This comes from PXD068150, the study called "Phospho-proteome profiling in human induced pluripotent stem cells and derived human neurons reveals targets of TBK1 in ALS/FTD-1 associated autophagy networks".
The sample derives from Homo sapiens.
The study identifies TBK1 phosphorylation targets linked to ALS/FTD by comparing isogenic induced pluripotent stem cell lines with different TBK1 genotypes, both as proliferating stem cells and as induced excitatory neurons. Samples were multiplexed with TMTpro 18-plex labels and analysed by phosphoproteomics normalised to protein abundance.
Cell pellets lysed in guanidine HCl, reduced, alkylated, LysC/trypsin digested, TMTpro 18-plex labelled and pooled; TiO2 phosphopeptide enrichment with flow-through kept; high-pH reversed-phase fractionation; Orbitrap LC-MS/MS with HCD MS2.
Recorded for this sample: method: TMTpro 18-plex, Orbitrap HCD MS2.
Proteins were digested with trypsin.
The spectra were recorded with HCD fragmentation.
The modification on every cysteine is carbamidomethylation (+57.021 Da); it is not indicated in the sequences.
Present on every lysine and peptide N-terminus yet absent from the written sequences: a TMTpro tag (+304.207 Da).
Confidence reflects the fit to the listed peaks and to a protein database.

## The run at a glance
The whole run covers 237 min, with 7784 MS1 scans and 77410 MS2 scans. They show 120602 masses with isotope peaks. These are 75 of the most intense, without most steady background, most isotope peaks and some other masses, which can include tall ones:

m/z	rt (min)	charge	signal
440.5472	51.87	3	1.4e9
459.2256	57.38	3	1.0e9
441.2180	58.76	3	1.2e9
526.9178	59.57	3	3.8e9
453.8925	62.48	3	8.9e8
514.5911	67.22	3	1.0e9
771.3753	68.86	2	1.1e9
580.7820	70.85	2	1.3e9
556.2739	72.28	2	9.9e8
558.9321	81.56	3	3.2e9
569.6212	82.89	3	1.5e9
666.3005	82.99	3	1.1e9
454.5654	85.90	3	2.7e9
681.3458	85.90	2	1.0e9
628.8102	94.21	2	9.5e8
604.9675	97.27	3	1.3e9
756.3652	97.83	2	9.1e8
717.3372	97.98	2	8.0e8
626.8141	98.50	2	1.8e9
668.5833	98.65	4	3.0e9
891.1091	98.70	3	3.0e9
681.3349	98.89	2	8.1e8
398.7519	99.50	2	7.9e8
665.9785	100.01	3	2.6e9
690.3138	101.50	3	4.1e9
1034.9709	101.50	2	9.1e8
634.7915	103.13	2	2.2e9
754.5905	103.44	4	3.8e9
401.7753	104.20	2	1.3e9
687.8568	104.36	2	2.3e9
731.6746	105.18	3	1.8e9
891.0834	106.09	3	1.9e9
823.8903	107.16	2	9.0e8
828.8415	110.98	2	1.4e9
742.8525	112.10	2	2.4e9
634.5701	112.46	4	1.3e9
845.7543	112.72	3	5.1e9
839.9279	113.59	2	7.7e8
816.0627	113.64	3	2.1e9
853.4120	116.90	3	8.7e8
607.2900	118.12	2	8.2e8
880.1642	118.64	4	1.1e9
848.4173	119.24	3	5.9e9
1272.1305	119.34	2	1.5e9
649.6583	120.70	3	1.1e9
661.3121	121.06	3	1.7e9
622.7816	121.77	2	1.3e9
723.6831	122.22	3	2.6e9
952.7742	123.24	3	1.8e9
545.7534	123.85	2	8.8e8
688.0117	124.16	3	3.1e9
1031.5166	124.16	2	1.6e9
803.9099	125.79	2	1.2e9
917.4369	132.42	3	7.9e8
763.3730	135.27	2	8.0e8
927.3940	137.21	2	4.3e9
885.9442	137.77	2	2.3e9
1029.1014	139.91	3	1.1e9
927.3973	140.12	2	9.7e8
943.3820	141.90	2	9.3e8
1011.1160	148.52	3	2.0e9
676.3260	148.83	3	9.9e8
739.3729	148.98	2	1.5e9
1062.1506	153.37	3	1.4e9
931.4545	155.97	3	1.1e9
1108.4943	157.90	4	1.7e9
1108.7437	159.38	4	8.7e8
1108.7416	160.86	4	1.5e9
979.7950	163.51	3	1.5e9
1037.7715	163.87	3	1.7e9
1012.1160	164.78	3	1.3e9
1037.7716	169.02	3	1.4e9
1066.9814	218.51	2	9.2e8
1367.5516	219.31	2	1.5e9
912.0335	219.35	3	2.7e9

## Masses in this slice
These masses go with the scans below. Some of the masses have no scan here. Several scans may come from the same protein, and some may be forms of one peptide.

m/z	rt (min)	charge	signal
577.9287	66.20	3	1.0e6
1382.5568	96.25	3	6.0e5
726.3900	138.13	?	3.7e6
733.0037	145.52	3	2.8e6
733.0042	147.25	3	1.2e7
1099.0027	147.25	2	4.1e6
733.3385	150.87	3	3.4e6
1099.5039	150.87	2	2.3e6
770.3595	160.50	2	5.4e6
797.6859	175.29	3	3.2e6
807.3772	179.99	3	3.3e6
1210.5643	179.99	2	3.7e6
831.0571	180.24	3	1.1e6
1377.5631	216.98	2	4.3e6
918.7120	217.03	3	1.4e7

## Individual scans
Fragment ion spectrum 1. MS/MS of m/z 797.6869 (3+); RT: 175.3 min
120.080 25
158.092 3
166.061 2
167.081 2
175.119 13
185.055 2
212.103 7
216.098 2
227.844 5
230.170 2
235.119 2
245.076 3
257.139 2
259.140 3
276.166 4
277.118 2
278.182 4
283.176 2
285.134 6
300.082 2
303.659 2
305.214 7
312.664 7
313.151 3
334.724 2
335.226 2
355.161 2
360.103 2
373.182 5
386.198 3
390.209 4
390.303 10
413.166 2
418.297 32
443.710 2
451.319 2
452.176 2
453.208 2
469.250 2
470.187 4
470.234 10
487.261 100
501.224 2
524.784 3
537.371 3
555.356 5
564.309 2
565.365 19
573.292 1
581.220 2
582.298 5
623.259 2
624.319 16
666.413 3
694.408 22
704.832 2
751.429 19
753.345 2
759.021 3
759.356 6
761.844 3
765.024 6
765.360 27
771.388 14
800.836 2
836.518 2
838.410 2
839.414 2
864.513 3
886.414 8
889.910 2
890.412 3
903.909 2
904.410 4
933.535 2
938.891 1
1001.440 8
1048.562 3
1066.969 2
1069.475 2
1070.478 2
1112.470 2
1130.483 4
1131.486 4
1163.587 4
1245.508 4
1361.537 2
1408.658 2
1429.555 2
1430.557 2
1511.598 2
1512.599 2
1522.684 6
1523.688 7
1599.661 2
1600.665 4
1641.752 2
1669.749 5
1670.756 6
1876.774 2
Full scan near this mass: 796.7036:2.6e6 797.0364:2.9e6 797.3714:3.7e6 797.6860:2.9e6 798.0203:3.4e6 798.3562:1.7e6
What each peak is: 175.119 is y(1), 276.166 is y(2), 390.209 is y(3), 487.261 is y(4), 624.319 is y(5), 312.664 is y(5)++, 771.388 is y(6), 386.198 is y(6)++, 886.414 is y(7), 443.710 is y(7)++, 1001.440 is y(8), 501.224 is y(8)++, 1130.483 is y(9), 1245.508 is y(10), 623.259 is y(10)++, 418.297 is b(1), 565.365 is b(2), 694.408 is b(3), 751.429 is b(4), 864.513 is b(5), 158.092 is y(1)-NH3, 259.140 is y(2)-NH3, 373.182 is y(3)-NH3, 469.250 is y(4)-H2O, 470.234 is y(4)-NH3, 303.659 is y(5)-H2O++, 1112.470 is y(9)-H2O, 1429.555 is y(12)-H3PO4, 1599.661 is y(14)-H3PO4, 933.535 is b(6)-H3PO4, 1048.562 is b(7)-H3PO4, 1163.587 is b(8)-H3PO4, 1522.684 is b(11)-H3PO4, 1669.749 is b(12)-H3PO4, 903.909 is b(13)-H3PO4++, 390.303 is a(1), 537.371 is a(2), 666.413 is a(3), 836.518 is a(5), 765.024 is parent-H3PO4+++, 212.103 is int PN, 216.098 is int NT, 235.119 is int HP, 245.076 is int DE, 257.139 is int FH-CO, 277.118 is int FE, 285.134 is int FH, 313.151 is int PNT, 360.103 is int DDE, 120.080 is imm. F, 305.214 is tag ion, 904.410 is b(13)-H3PO4++ isotope, 1131.486 is y(9) isotope, 1430.557 is y(12)-H3PO4 isotope, 1523.688 is b(11)-H3PO4 isotope, 1600.665 is y(14)-H3PO4 isotope, 1670.756 is b(12)-H3PO4 isotope
First choice: LFEGLS(+79.97)DDEDDFHPNTR - very high
Source protein: Ubiquitin-like protein 7 (UBL7, Q96S82)

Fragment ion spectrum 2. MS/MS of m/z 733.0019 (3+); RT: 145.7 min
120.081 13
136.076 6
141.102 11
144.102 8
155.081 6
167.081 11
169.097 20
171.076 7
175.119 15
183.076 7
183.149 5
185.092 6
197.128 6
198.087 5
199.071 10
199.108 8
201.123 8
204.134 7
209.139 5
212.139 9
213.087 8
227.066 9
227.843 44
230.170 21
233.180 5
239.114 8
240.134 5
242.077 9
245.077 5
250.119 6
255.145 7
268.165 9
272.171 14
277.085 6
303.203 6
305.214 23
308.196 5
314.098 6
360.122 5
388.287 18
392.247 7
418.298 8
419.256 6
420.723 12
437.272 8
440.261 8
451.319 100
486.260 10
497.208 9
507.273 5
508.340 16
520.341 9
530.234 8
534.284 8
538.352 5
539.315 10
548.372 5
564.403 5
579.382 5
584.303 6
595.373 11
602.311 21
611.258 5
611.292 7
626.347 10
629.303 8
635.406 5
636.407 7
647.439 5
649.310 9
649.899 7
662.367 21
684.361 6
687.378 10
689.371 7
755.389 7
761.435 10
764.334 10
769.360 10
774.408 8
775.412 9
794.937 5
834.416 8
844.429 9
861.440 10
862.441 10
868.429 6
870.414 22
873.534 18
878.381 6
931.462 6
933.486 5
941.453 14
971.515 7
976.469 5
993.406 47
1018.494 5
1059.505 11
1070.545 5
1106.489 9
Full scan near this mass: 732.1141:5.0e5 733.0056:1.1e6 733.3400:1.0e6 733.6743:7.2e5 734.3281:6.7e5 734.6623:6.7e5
What each peak is: 175.119 is y(1), 272.171 is y(2), 687.378 is y(7), 774.408 is y(8), 861.440 is y(9), 976.469 is y(10), 392.247 is b(1), 539.315 is b(2), 626.347 is b(3), 755.389 is b(4), 870.414 is b(5), 941.453 is b(6), 255.145 is y(2)-NH3, 1059.505 is y(11)-H3PO4, 120.081 is imm. F, 305.214 is tag ion, 862.441 is y(9) isotope
First choice: SFSEDAVT(+79.97)DSSGSGTLPR - very high
Source protein: Inverted formin-2 (INF2, Q27J81)

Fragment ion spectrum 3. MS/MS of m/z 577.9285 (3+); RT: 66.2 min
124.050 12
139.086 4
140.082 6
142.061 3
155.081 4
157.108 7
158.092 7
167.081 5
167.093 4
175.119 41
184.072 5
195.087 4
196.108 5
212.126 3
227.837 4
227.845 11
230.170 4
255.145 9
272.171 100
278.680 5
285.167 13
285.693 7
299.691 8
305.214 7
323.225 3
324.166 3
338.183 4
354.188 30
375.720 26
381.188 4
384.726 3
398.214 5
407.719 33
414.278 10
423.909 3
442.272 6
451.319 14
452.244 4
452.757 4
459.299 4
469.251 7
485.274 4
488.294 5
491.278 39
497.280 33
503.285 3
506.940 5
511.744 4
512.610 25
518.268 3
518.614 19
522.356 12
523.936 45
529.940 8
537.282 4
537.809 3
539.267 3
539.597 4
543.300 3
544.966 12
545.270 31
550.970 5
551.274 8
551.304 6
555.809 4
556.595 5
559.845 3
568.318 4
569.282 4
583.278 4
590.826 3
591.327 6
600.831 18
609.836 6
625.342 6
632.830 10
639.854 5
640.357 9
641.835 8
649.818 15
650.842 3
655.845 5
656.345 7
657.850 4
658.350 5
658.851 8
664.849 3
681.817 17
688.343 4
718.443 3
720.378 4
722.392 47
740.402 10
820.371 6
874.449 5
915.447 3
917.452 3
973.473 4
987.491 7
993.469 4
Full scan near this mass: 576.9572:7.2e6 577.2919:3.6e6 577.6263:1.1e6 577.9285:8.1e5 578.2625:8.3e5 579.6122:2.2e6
What each peak is: 175.119 is y(1), 272.171 is y(2), 820.371 is y(8), 442.272 is b(1), 299.691 is b(2)++, 583.278 is b(7)++, 157.108 is y(1)-H2O, 158.092 is y(1)-NH3, 255.145 is y(2)-NH3, 398.214 is y(4)-H3PO4, 469.251 is y(5)-H3PO4, 568.318 is y(6)-H3PO4, 625.342 is y(7)-H3PO4, 722.392 is y(8)-H3PO4, 407.719 is b(4)-H3PO4++, 681.817 is b(10)-H3PO4++, 414.278 is a(1), 545.270 is parent-H3PO4+++, 556.595 is parent-CH4SO+++, 305.214 is tag ion
First choice: HRM(+15.99)S(+79.97)PGVAGS(+79.97)PR - very high
Source protein: Nuclear receptor coactivator 2 (NCOA2, Q15596)

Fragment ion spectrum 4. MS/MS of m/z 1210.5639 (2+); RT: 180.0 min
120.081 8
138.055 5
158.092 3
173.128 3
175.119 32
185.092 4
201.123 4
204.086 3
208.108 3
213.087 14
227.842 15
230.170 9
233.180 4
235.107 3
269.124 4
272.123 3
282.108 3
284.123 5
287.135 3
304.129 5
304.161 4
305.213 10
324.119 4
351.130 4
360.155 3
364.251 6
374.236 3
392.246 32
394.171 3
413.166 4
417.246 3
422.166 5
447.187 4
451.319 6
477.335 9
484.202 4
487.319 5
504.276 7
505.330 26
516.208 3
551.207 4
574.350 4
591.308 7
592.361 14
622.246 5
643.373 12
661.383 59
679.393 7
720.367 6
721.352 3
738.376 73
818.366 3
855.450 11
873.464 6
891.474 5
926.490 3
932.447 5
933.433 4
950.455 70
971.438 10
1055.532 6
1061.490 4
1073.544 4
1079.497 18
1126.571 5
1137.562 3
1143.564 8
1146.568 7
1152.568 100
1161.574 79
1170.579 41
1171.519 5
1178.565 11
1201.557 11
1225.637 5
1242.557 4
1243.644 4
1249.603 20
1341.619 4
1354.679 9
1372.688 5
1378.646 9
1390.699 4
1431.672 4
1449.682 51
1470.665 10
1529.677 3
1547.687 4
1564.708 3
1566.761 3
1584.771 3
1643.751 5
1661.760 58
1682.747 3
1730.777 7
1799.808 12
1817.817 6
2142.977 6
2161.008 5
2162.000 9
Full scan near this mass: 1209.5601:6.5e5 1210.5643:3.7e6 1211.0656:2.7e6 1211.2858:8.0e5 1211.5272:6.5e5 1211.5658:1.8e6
What each peak is: 175.119 is y(1), 304.161 is y(2), 417.246 is y(3), 504.276 is y(4), 591.308 is y(5), 738.376 is y(6), 950.455 is y(8), 1079.497 is y(9), 1178.565 is y(10), 1249.603 is y(11), 1378.646 is y(12), 1449.682 is y(13), 1564.708 is y(14), 1661.760 is y(15), 392.246 is b(1), 505.330 is b(2), 592.361 is b(3), 971.438 is b(6), 1171.519 is b(8), 1242.557 is b(9), 1341.619 is b(10), 1470.665 is b(11), 1682.747 is b(13), 158.092 is y(1)-NH3, 287.135 is y(2)-NH3, 720.367 is y(6)-H2O, 721.352 is y(6)-NH3, 932.447 is y(8)-H2O, 933.433 is y(8)-NH3, 1061.490 is y(9)-H2O, 1431.672 is y(13)-H2O, 1547.687 is y(14)-NH3, 1643.751 is y(15)-H2O, 1730.777 is y(16)-H3PO4, 1817.817 is y(17)-H3PO4, 487.319 is b(2)-H2O, 574.350 is b(3)-H2O, 661.383 is b(4)-H3PO4, 873.464 is b(6)-H3PO4, 1073.544 is b(8)-H3PO4, 1243.644 is b(10)-H3PO4, 1372.688 is b(11)-H3PO4, 1584.771 is b(13)-H3PO4, 364.251 is a(1), 477.335 is a(2), 1161.574 is parent-H3PO4++, 1201.557 is parent-H2O++, 173.128 is int LS-CO, 185.092 is int PD-CO, 201.123 is int LS, 213.087 is int PD, 235.107 is int FS, 272.123 is int AEA, 284.123 is int PDA, 360.155 is int PDF, 413.166 is int PDAE, 447.187 is int PDFS, 484.202 is int PDAEA, 120.081 is imm. F, 305.213 is tag ion
First choice: SLSS(+79.97)PDAEAVEPDFSSIER - very high
Source protein: Inverted formin-2 (INF2, Q27J81)

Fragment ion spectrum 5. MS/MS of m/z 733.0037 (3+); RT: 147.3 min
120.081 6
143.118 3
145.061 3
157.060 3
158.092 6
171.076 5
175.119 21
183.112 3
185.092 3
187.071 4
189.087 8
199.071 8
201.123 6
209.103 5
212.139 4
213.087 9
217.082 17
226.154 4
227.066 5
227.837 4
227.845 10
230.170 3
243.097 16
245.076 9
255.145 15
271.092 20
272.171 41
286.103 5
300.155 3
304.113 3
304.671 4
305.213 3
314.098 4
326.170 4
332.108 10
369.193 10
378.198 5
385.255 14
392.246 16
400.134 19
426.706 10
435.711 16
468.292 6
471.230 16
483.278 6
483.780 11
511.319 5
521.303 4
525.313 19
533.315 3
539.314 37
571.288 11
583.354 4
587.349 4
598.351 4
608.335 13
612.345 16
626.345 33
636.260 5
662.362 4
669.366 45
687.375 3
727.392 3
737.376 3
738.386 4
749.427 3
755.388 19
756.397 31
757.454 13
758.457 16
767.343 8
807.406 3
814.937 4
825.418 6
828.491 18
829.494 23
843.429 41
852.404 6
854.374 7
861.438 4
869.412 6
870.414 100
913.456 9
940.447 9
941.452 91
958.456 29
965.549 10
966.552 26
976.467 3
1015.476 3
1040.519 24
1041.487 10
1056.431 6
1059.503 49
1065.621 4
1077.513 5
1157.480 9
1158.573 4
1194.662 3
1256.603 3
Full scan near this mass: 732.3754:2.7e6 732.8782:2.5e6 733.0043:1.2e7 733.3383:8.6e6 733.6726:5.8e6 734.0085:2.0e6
The same precursor as scan 2, but 2 min later. A modification may sit on another residue here, which would move the fragments between the two sites. Recurring here: scan 2's b(1), b(2), b(3), b(4), b(5), b(6), y(1) and y(2).
What each peak is: 175.119 is y(1), 272.171 is y(2), 385.255 is y(3), 767.343 is y(7), 854.374 is y(8), 1056.431 is y(10), 1157.480 is y(11), 392.246 is b(1), 539.314 is b(2), 626.345 is b(3), 755.388 is b(4), 870.414 is b(5), 941.452 is b(6), 1040.519 is b(7), 1256.603 is b(9), 158.092 is y(1)-NH3, 255.145 is y(2)-NH3, 468.292 is y(4)-H3PO4, 525.313 is y(5)-H3PO4, 612.345 is y(6)-H3PO4, 669.366 is y(7)-H3PO4, 756.397 is y(8)-H3PO4, 843.429 is y(9)-H3PO4, 958.456 is y(10)-H3PO4, 1059.503 is y(11)-H3PO4, 1158.573 is y(12)-H3PO4, 521.303 is b(2)-H2O, 608.335 is b(3)-H2O, 737.376 is b(4)-H2O, 852.404 is b(5)-H2O, 511.319 is a(2), 598.351 is a(3), 727.392 is a(4), 913.456 is a(6), 145.061 is int SG, 183.112 is int VT-H2O, 187.071 is int DA, 189.087 is int SE-CO, 199.071 is int SE-H2O, 201.123 is int VT, 217.082 is int SE, 227.066 is int ED-H2O, 245.076 is int ED, 286.103 is int TDS-H2O, 304.113 is int TDS, 314.098 is int SED-H2O, 332.108 is int SED, 120.081 is imm. F, 305.213 is tag ion
First choice: SFSEDAVTDSSGSGT(+79.97)LPR - very high
Source protein: Inverted formin-2 (INF2, Q27J81)

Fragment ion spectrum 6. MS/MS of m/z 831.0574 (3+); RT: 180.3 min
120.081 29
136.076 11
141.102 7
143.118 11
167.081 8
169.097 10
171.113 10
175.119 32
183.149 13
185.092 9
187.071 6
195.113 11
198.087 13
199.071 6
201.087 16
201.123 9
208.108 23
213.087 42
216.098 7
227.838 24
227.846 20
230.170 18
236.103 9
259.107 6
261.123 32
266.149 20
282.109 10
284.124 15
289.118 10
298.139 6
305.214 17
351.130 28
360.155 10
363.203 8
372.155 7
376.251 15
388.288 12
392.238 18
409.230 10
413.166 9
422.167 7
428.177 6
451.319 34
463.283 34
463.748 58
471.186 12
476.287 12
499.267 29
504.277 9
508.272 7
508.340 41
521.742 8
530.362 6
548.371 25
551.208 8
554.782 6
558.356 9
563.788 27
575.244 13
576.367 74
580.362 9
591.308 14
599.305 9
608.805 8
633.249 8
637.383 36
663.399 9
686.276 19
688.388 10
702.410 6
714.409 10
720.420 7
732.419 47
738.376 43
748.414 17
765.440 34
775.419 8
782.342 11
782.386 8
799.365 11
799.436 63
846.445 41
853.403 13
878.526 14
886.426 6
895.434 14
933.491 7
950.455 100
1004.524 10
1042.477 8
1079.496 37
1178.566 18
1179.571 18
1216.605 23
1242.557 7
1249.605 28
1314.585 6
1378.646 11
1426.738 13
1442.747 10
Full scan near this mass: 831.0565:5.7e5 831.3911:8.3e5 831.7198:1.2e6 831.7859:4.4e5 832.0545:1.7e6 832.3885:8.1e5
Compared with scan 4, the neutral mass is about 71.04 Da heavier. Shared peaks include that scan's y(4), y(5), y(6), y(8), y(9), y(10), y(11) and y(12). Shifted by that mass: that scan's b(1) to 463.283 (b(2) here), b(2) to 576.367 (b(3) here), b(3) to 663.399 (b(4) here), b(6) to 1042.477 (b(7) here), b(8) to 1242.557 (b(9) here).
What each peak is: 175.119 is y(1), 504.277 is y(4), 591.308 is y(5), 738.376 is y(6), 853.403 is y(7), 950.455 is y(8), 1079.496 is y(9), 1178.566 is y(10), 1249.605 is y(11), 1378.646 is y(12), 376.251 is b(1), 463.283 is b(2), 576.367 is b(3), 663.399 is b(4), 1042.477 is b(7), 1242.557 is b(9), 558.356 is b(3)-H2O, 732.419 is b(5)-H3PO4, 548.371 is a(3), 284.124 is int PDA, 360.155 is int PDF, 413.166 is int PDAE, 120.081 is imm. F, 305.214 is tag ion, 1179.571 is y(10) isotope
First choice: ASLSS(+79.97)PDAEAVEPDFSSIER - very high
Source protein: Inverted formin-2 (INF2, Q27J81)

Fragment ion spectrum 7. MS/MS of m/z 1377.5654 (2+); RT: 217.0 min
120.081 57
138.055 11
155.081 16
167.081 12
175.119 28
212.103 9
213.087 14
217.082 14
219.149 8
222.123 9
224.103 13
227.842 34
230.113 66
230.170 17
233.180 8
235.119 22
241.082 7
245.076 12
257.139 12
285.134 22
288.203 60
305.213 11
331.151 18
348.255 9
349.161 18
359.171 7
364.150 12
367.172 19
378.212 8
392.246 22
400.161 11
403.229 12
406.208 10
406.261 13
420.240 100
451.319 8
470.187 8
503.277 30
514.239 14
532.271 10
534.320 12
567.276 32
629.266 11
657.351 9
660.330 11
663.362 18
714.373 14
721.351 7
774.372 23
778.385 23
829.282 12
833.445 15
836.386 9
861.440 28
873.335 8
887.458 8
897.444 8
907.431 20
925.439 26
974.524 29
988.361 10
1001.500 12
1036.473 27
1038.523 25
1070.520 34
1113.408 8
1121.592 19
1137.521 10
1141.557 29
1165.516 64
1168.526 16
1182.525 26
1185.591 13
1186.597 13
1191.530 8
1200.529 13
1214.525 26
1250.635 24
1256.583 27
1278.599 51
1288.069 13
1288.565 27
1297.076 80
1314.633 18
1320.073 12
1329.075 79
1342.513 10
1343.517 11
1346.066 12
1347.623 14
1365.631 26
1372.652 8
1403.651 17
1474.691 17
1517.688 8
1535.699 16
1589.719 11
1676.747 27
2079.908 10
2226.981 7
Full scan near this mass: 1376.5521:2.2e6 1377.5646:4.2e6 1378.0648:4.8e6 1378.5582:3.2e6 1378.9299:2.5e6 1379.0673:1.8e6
What each peak is: 230.113 is y(2), 367.172 is y(3), 514.239 is y(4), 629.266 is y(5), 873.335 is y(7), 988.361 is y(8), 420.240 is b(1), 567.276 is b(2), 721.351 is b(4), 925.439 is b(6), 1038.523 is b(7), 1185.591 is b(8), 1314.633 is b(9), 212.103 is y(2)-H2O, 213.087 is y(2)-NH3, 349.161 is y(3)-H2O, 1342.513 is y(12)-H3PO4, 503.277 is b(2)-CH4SO, 657.351 is b(4)-CH4SO, 714.373 is b(5)-CH4SO, 861.440 is b(6)-CH4SO, 907.431 is b(6)-H2O, 974.524 is b(7)-CH4SO, 1121.592 is b(8)-CH4SO, 1250.635 is b(9)-CH4SO, 392.246 is a(1), 897.444 is a(6), 359.171 is int PGGF, 400.161 is int DFH, 120.081 is imm. F, 305.213 is tag ion, 1186.597 is b(8) isotope, 1343.517 is y(12)-H3PO4 isotope
First choice: DM(+15.99)PGGFLFEGLS(+79.97)DDEDDFHPN - very high
Source protein: Ubiquitin-like protein 7 (UBL7, Q96S82)

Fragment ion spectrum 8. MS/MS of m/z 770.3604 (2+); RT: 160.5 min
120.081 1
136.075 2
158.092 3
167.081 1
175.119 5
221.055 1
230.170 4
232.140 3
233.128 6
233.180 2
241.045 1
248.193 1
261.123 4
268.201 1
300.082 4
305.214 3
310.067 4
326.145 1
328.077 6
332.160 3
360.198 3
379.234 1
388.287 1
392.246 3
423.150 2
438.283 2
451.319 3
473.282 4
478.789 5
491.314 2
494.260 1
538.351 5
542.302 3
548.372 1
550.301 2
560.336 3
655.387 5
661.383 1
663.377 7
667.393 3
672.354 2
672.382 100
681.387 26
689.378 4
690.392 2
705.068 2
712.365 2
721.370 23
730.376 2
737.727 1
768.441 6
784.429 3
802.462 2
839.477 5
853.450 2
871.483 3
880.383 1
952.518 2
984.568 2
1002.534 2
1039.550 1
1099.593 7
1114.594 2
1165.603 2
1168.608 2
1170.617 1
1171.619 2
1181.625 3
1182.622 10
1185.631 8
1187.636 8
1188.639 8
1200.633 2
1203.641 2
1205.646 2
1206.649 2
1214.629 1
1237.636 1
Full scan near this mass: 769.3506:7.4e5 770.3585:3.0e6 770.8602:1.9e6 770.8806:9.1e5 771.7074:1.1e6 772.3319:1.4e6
What each peak is: 175.119 is y(1), 232.140 is y(2), 360.198 is y(3), 473.282 is y(4), 392.246 is b(1), 491.314 is b(2), 158.092 is y(1)-NH3, 542.302 is y(5)-H3PO4, 655.387 is y(6)-H3PO4, 784.429 is y(7)-H3PO4, 560.336 is b(3)-H3PO4, 689.378 is b(4)-H3PO4, 802.462 is b(5)-H3PO4, 721.370 is parent-H3PO4++, 305.214 is tag ion
First choice: SVS(+79.97)ELS(+79.97)LQGR - very high
Source protein: Ras-interacting protein 1 (RASIP1, Q5U651)

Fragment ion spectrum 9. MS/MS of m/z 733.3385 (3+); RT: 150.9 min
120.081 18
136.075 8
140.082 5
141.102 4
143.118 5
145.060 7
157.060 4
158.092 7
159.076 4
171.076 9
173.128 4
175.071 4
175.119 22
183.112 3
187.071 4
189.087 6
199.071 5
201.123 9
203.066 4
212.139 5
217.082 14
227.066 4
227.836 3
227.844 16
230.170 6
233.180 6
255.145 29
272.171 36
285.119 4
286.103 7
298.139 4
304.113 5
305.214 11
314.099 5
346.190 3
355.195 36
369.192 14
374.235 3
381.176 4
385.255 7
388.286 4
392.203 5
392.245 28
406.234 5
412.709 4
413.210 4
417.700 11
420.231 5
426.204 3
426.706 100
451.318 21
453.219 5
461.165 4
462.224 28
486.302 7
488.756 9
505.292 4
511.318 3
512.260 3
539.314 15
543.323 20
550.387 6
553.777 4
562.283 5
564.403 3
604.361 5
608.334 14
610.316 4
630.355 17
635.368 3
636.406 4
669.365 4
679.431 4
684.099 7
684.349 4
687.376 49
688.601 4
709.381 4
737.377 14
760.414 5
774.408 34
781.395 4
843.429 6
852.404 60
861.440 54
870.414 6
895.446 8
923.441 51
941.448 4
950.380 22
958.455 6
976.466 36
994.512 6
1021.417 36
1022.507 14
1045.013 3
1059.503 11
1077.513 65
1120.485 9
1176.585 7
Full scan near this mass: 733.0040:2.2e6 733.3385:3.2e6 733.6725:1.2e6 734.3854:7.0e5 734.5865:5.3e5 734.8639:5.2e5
What each peak is: 175.119 is y(1), 272.171 is y(2), 385.255 is y(3), 486.302 is y(4), 543.323 is y(5), 630.355 is y(6), 687.376 is y(7), 774.408 is y(8), 861.440 is y(9), 976.466 is y(10), 1077.513 is y(11), 1176.585 is y(12), 392.245 is b(1), 539.314 is b(2), 950.380 is b(5), 1021.417 is b(6), 1120.485 is b(7), 158.092 is y(1)-NH3, 255.145 is y(2)-NH3, 669.365 is y(7)-H2O, 843.429 is y(9)-H2O, 958.455 is y(10)-H2O, 1059.503 is y(11)-H2O, 608.334 is b(3)-H3PO4, 737.377 is b(4)-H3PO4, 852.404 is b(5)-H3PO4, 923.441 is b(6)-H3PO4, 1022.507 is b(7)-H3PO4, 511.318 is a(2), 145.060 is int SG, 157.060 is int SS-H2O, 159.076 is int GT, 173.128 is int VT-CO, 175.071 is int SS, 183.112 is int VT-H2O, 187.071 is int DA, 189.087 is int TD-CO, 199.071 is int TD-H2O, 201.123 is int VT, 203.066 is int DS, 217.082 is int TD, 286.103 is int TDS-H2O, 304.113 is int TDS, 120.081 is imm. F, 305.214 is tag ion
First choice: SFS(+79.97)EDAVTDSSGSGTLPR isolated at M+1 - very high
Source protein: Inverted formin-2 (INF2, Q27J81)

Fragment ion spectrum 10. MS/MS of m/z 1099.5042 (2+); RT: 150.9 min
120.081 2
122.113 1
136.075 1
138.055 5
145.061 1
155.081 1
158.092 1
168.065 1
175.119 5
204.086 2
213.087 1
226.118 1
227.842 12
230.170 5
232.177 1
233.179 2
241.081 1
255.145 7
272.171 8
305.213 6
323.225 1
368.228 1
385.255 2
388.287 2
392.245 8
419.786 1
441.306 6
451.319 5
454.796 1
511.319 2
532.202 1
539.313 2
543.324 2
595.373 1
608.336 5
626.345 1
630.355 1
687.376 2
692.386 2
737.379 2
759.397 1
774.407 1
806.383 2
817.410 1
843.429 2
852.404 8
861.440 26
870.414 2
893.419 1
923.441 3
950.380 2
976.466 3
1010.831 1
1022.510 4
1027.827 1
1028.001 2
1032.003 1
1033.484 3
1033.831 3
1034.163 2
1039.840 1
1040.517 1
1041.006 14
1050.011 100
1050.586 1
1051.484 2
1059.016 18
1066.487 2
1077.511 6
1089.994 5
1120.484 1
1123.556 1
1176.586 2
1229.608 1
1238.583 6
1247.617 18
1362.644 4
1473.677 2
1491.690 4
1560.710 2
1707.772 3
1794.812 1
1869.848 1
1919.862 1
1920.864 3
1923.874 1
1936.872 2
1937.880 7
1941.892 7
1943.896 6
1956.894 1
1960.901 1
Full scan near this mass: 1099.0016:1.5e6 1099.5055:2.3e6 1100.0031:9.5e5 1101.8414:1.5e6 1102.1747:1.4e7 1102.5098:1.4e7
What each peak is: 175.119 is y(1), 272.171 is y(2), 385.255 is y(3), 543.324 is y(5), 630.355 is y(6), 687.376 is y(7), 774.407 is y(8), 861.440 is y(9), 976.466 is y(10), 1077.511 is y(11), 1176.586 is y(12), 1247.617 is y(13), 1362.644 is y(14), 1491.690 is y(15), 392.245 is b(1), 539.313 is b(2), 950.380 is b(5), 1120.484 is b(7), 158.092 is y(1)-NH3, 255.145 is y(2)-NH3, 368.228 is y(3)-NH3, 843.429 is y(9)-H2O, 1229.608 is y(13)-H2O, 1473.677 is y(15)-H2O, 1560.710 is y(16)-H3PO4, 1707.772 is y(17)-H3PO4, 608.336 is b(3)-H3PO4, 737.379 is b(4)-H3PO4, 852.404 is b(5)-H3PO4, 923.441 is b(6)-H3PO4, 1022.510 is b(7)-H3PO4, 1123.556 is b(8)-H3PO4, 1238.583 is b(9)-H3PO4, 511.319 is a(2), 1050.011 is parent-H3PO4++, 1089.994 is parent-H2O++, 145.061 is int SG, 120.081 is imm. F, 305.213 is tag ion
First choice: SFS(+79.97)EDAVTDSSGSGTLPR isolated at M+1 - very high
Source protein: Inverted formin-2 (INF2, Q27J81)

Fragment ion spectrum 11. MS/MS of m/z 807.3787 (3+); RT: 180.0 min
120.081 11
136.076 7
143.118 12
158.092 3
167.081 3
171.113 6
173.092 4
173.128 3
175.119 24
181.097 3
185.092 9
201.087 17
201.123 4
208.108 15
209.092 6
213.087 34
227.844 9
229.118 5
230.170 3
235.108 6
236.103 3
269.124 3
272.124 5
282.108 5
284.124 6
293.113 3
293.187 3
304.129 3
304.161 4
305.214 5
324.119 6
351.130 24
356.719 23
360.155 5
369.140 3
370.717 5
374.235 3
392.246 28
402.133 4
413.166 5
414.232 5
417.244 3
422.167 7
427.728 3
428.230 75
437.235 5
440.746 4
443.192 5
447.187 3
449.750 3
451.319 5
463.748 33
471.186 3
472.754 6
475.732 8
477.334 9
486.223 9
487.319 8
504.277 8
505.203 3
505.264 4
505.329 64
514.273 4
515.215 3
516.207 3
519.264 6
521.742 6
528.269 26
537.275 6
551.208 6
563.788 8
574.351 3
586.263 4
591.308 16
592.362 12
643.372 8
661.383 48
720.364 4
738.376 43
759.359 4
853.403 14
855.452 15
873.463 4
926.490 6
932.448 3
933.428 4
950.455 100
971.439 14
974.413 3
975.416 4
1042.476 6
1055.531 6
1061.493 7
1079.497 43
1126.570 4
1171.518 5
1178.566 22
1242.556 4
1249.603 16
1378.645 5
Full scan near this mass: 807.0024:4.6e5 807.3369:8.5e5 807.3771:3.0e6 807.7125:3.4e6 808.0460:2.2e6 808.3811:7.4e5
The same neutral mass as scan 4, at another charge and at about the same time. Shared peaks include that scan's y(4), y(5), y(6), y(8), y(9), y(10), y(11) and y(12).
What each peak is: 175.119 is y(1), 304.161 is y(2), 417.244 is y(3), 504.277 is y(4), 591.308 is y(5), 738.376 is y(6), 853.403 is y(7), 950.455 is y(8), 475.732 is y(8)++, 1079.497 is y(9), 1178.566 is y(10), 1249.603 is y(11), 1378.645 is y(12), 392.246 is b(1), 505.329 is b(2), 592.362 is b(3), 759.359 is b(4), 971.439 is b(6), 1042.476 is b(7), 1171.518 is b(8), 1242.556 is b(9), 158.092 is y(1)-NH3, 720.364 is y(6)-H2O, 932.448 is y(8)-H2O, 933.428 is y(8)-NH3, 1061.493 is y(9)-H2O, 487.319 is b(2)-H2O, 574.351 is b(3)-H2O, 661.383 is b(4)-H3PO4, 873.463 is b(6)-H3PO4, 477.334 is a(2), 143.118 is int AV-CO, 171.113 is int AV, 173.092 is int AE-CO, 173.128 is int LS-CO, 185.092 is int PD-CO, 201.087 is int AE, 201.123 is int LS, 213.087 is int PD, 229.118 is int VE, 235.108 is int FS, 272.124 is int AEA, 284.124 is int PDA, 360.155 is int PDF, 413.166 is int PDAE, 447.187 is int PDFS, 120.081 is imm. F, 305.214 is tag ion
First choice: SLSS(+79.97)PDAEAVEPDFSSIER - very high
Source protein: Inverted formin-2 (INF2, Q27J81)

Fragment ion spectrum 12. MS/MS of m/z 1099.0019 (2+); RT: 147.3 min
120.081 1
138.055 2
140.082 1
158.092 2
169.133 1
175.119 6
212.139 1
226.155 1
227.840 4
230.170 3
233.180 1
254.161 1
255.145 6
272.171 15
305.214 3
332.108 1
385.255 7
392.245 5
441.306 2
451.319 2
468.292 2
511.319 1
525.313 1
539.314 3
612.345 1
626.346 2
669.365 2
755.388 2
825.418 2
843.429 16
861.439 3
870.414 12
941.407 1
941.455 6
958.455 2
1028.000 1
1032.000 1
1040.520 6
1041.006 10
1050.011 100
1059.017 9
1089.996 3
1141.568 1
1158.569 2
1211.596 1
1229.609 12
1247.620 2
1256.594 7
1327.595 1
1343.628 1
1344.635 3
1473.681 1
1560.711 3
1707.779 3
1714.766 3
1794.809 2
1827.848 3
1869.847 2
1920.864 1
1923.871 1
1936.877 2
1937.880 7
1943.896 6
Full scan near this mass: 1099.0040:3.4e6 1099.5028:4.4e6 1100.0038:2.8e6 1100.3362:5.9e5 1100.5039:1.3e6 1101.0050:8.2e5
The same neutral mass as scan 5, in a different charge state and at about the same time. The peaks in common include scan 5's b(4), b(5), b(6), b(7), b(9), y(1), y(2) and y(3).
What each peak is: 175.119 is y(1), 272.171 is y(2), 385.255 is y(3), 941.407 is y(9), 1327.595 is y(13), 392.245 is b(1), 539.314 is b(2), 626.346 is b(3), 755.388 is b(4), 870.414 is b(5), 941.455 is b(6), 1040.520 is b(7), 1141.568 is b(8), 1256.594 is b(9), 1343.628 is b(10), 158.092 is y(1)-NH3, 254.161 is y(2)-H2O, 255.145 is y(2)-NH3, 468.292 is y(4)-H3PO4, 525.313 is y(5)-H3PO4, 612.345 is y(6)-H3PO4, 669.365 is y(7)-H3PO4, 843.429 is y(9)-H3PO4, 958.455 is y(10)-H3PO4, 1158.569 is y(12)-H3PO4, 1229.609 is y(13)-H3PO4, 1344.635 is y(14)-H3PO4, 1473.681 is y(15)-H3PO4, 1560.711 is y(16)-H3PO4, 1707.779 is y(17)-H3PO4, 1714.766 is b(15)-H3PO4, 1827.848 is b(16)-H3PO4, 511.319 is a(2), 1050.011 is parent-H3PO4++, 1089.996 is parent-H2O++, 332.108 is int SED, 120.081 is imm. F, 305.214 is tag ion
First choice: SFSEDAVTDSSGSGT(+79.97)LPR - high; or SFSEDAVTDSSGS(+79.97)GTLPR - very low
Source protein: Inverted formin-2 (INF2, Q27J81)

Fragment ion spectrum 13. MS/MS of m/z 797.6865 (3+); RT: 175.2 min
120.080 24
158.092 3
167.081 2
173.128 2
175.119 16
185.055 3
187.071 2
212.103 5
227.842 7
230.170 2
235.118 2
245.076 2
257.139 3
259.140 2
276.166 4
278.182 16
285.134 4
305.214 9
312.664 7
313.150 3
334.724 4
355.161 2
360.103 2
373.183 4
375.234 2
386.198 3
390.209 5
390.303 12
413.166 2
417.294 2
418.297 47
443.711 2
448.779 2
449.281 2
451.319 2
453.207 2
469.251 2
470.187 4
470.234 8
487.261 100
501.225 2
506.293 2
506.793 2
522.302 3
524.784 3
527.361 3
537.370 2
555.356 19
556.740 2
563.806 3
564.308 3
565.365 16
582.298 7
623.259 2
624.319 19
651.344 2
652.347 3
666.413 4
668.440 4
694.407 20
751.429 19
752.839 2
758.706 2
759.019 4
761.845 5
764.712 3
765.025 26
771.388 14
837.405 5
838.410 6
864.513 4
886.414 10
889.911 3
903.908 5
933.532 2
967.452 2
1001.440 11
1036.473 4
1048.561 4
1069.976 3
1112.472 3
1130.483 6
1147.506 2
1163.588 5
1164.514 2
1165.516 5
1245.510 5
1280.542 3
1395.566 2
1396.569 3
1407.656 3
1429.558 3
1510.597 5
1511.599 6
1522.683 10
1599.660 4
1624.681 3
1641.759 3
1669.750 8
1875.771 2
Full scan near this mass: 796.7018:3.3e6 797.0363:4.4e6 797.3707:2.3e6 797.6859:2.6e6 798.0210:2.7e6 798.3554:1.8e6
Same precursor as scan 1 and at about the same time. The peaks in common include scan 1's y(6)++, y(7), y(7)++, y(8), y(8)++, y(9), y(10) and y(10)++.
What each peak is: 175.119 is y(1), 276.166 is y(2), 390.209 is y(3), 487.261 is y(4), 624.319 is y(5), 312.664 is y(5)++, 771.388 is y(6), 386.198 is y(6)++, 886.414 is y(7), 443.711 is y(7)++, 1001.440 is y(8), 501.225 is y(8)++, 1130.483 is y(9), 1245.510 is y(10), 623.259 is y(10)++, 418.297 is b(1), 565.365 is b(2), 694.407 is b(3), 751.429 is b(4), 864.513 is b(5), 158.092 is y(1)-NH3, 259.140 is y(2)-NH3, 373.183 is y(3)-NH3, 469.251 is y(4)-H2O, 470.234 is y(4)-NH3, 1112.472 is y(9)-H2O, 556.740 is y(9)-H2O++, 1429.558 is y(12)-H3PO4, 1599.660 is y(14)-H3PO4, 1875.771 is y(16)-H3PO4, 933.532 is b(6)-H3PO4, 1048.561 is b(7)-H3PO4, 1163.588 is b(8)-H3PO4, 1407.656 is b(10)-H3PO4, 1522.683 is b(11)-H3PO4, 1669.750 is b(12)-H3PO4, 903.908 is b(13)-H3PO4++, 390.303 is a(1), 537.370 is a(2), 666.413 is a(3), 765.025 is parent-H3PO4+++, 187.071 is int EG, 212.103 is int PN, 235.118 is int HP, 245.076 is int DE, 257.139 is int FH-CO, 285.134 is int FH, 313.150 is int PNT, 360.103 is int DDE, 120.080 is imm. F, 305.214 is tag ion
First choice: LFEGLS(+79.97)DDEDDFHPNTR - very high
Source protein: Ubiquitin-like protein 7 (UBL7, Q96S82)

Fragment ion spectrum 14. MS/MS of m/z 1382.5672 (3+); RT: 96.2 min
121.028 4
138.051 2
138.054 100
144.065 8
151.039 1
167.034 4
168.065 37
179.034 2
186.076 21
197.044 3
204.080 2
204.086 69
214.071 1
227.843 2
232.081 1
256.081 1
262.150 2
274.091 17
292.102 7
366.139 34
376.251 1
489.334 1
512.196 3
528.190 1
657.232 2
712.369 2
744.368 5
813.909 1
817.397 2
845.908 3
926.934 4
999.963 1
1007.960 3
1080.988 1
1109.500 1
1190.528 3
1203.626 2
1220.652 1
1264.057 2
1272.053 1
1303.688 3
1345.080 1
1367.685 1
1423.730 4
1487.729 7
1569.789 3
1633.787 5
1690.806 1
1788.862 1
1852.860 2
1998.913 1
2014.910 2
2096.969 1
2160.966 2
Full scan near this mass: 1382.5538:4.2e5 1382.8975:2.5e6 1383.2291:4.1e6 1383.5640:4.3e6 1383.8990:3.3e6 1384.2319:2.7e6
What each peak is: no assignments
First choice: no reliable match

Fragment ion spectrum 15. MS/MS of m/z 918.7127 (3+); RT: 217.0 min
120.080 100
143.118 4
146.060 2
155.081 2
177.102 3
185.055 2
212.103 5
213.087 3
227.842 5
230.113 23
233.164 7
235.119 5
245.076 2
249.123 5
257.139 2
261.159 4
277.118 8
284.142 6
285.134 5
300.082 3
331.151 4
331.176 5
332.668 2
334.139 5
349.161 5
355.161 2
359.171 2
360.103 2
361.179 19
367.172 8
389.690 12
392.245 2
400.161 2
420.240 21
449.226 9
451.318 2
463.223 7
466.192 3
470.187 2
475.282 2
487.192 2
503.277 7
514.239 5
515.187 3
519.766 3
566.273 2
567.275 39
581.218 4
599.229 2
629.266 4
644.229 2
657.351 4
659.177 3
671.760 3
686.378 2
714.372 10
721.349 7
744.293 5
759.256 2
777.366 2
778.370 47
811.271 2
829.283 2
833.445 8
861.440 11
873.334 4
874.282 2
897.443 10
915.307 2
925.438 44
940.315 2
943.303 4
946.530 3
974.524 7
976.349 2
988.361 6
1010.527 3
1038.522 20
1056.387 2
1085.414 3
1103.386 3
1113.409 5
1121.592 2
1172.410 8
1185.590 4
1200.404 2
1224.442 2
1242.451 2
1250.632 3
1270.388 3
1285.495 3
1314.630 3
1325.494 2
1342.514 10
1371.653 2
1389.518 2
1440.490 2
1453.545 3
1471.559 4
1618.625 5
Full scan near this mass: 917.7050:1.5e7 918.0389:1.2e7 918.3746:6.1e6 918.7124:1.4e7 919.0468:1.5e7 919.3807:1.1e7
The same neutral mass as scan 7, in a different charge state and at about the same time. The peaks in common include scan 7's b(8), b(9), y(2), y(3), y(4), y(5), y(7) and y(8).
What each peak is: 230.113 is y(2), 367.172 is y(3), 514.239 is y(4), 629.266 is y(5), 744.293 is y(6), 873.334 is y(7), 988.361 is y(8), 1103.386 is y(9), 1270.388 is y(10), 1440.490 is y(12), 420.240 is b(1), 567.275 is b(2), 721.349 is b(4), 778.370 is b(5), 925.438 is b(6), 1038.522 is b(7), 1185.590 is b(8), 1314.630 is b(9), 1371.653 is b(10), 212.103 is y(2)-H2O, 213.087 is y(2)-NH3, 349.161 is y(3)-H2O, 1172.410 is y(10)-H3PO4, 1285.495 is y(11)-H3PO4, 1342.514 is y(12)-H3PO4, 671.760 is y(12)-H3PO4++, 1471.559 is y(13)-H3PO4, 1618.625 is y(14)-H3PO4, 1085.414 is y(19)-H2O++, 503.277 is b(2)-CH4SO, 657.351 is b(4)-CH4SO, 714.372 is b(5)-CH4SO, 861.440 is b(6)-CH4SO, 974.524 is b(7)-CH4SO, 1121.592 is b(8)-CH4SO, 1250.632 is b(9)-CH4SO, 392.245 is a(1), 897.443 is a(6), 1010.527 is a(7), 155.081 is int PG, 233.164 is int FL-CO, 235.119 is int HP, 245.076 is int DE, 249.123 is int FE-CO, 257.139 is int FH-CO, 261.159 is int FL, 277.118 is int FE, 285.134 is int FH, 334.139 is int FEG, 359.171 is int PGGF, 360.103 is int DDE, 400.161 is int DFH, 515.187 is int DDFH, 120.080 is imm. F
First choice: DM(+15.99)PGGFLFEGLS(+79.97)DDEDDFHPN - very high
Source protein: Ubiquitin-like protein 7 (UBL7, Q96S82)

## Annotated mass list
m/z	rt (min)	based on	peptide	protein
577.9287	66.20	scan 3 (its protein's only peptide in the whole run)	HRM(+15.99)S(+79.97)PGVAGS(+79.97)PR	NCOA2 (rests on one peptide)
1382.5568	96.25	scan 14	unknown	-
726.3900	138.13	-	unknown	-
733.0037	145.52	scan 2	SFSEDAVT(+79.97)DSSGSGTLPR	INF2
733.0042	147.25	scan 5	SFSEDAVTDSSGSGT(+79.97)LPR	INF2
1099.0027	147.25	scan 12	SFSEDAVTDSSGSGT(+79.97)LPR (site uncertain)	INF2
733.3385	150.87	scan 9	SFS(+79.97)EDAVTDSSGSGTLPR isolated at M+1	INF2
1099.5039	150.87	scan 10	SFS(+79.97)EDAVTDSSGSGTLPR isolated at M+1	INF2
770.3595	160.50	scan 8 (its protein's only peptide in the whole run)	SVS(+79.97)ELS(+79.97)LQGR	RASIP1 (rests on one peptide)
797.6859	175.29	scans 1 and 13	LFEGLS(+79.97)DDEDDFHPNTR	UBL7
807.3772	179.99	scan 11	SLSS(+79.97)PDAEAVEPDFSSIER	INF2
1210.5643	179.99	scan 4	SLSS(+79.97)PDAEAVEPDFSSIER	INF2
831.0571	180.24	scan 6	ASLSS(+79.97)PDAEAVEPDFSSIER	INF2
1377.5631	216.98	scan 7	DM(+15.99)PGGFLFEGLS(+79.97)DDEDDFHPN	UBL7
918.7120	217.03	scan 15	DM(+15.99)PGGFLFEGLS(+79.97)DDEDDFHPN	UBL7

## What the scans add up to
- Scans 1, 7, 13 and 15: 2 peptides of Ubiquitin-like protein 7 (UBL7, Q96S82). These scans cover residues 219-241 of its 380 residues.
- Scans 2, 4, 5, 6, 9, 10, 11 and 12: 3 peptides of Inverted formin-2 (INF2, Q27J81). These scans cover residues 585-604 and 1192-1209 of its 1249 residues.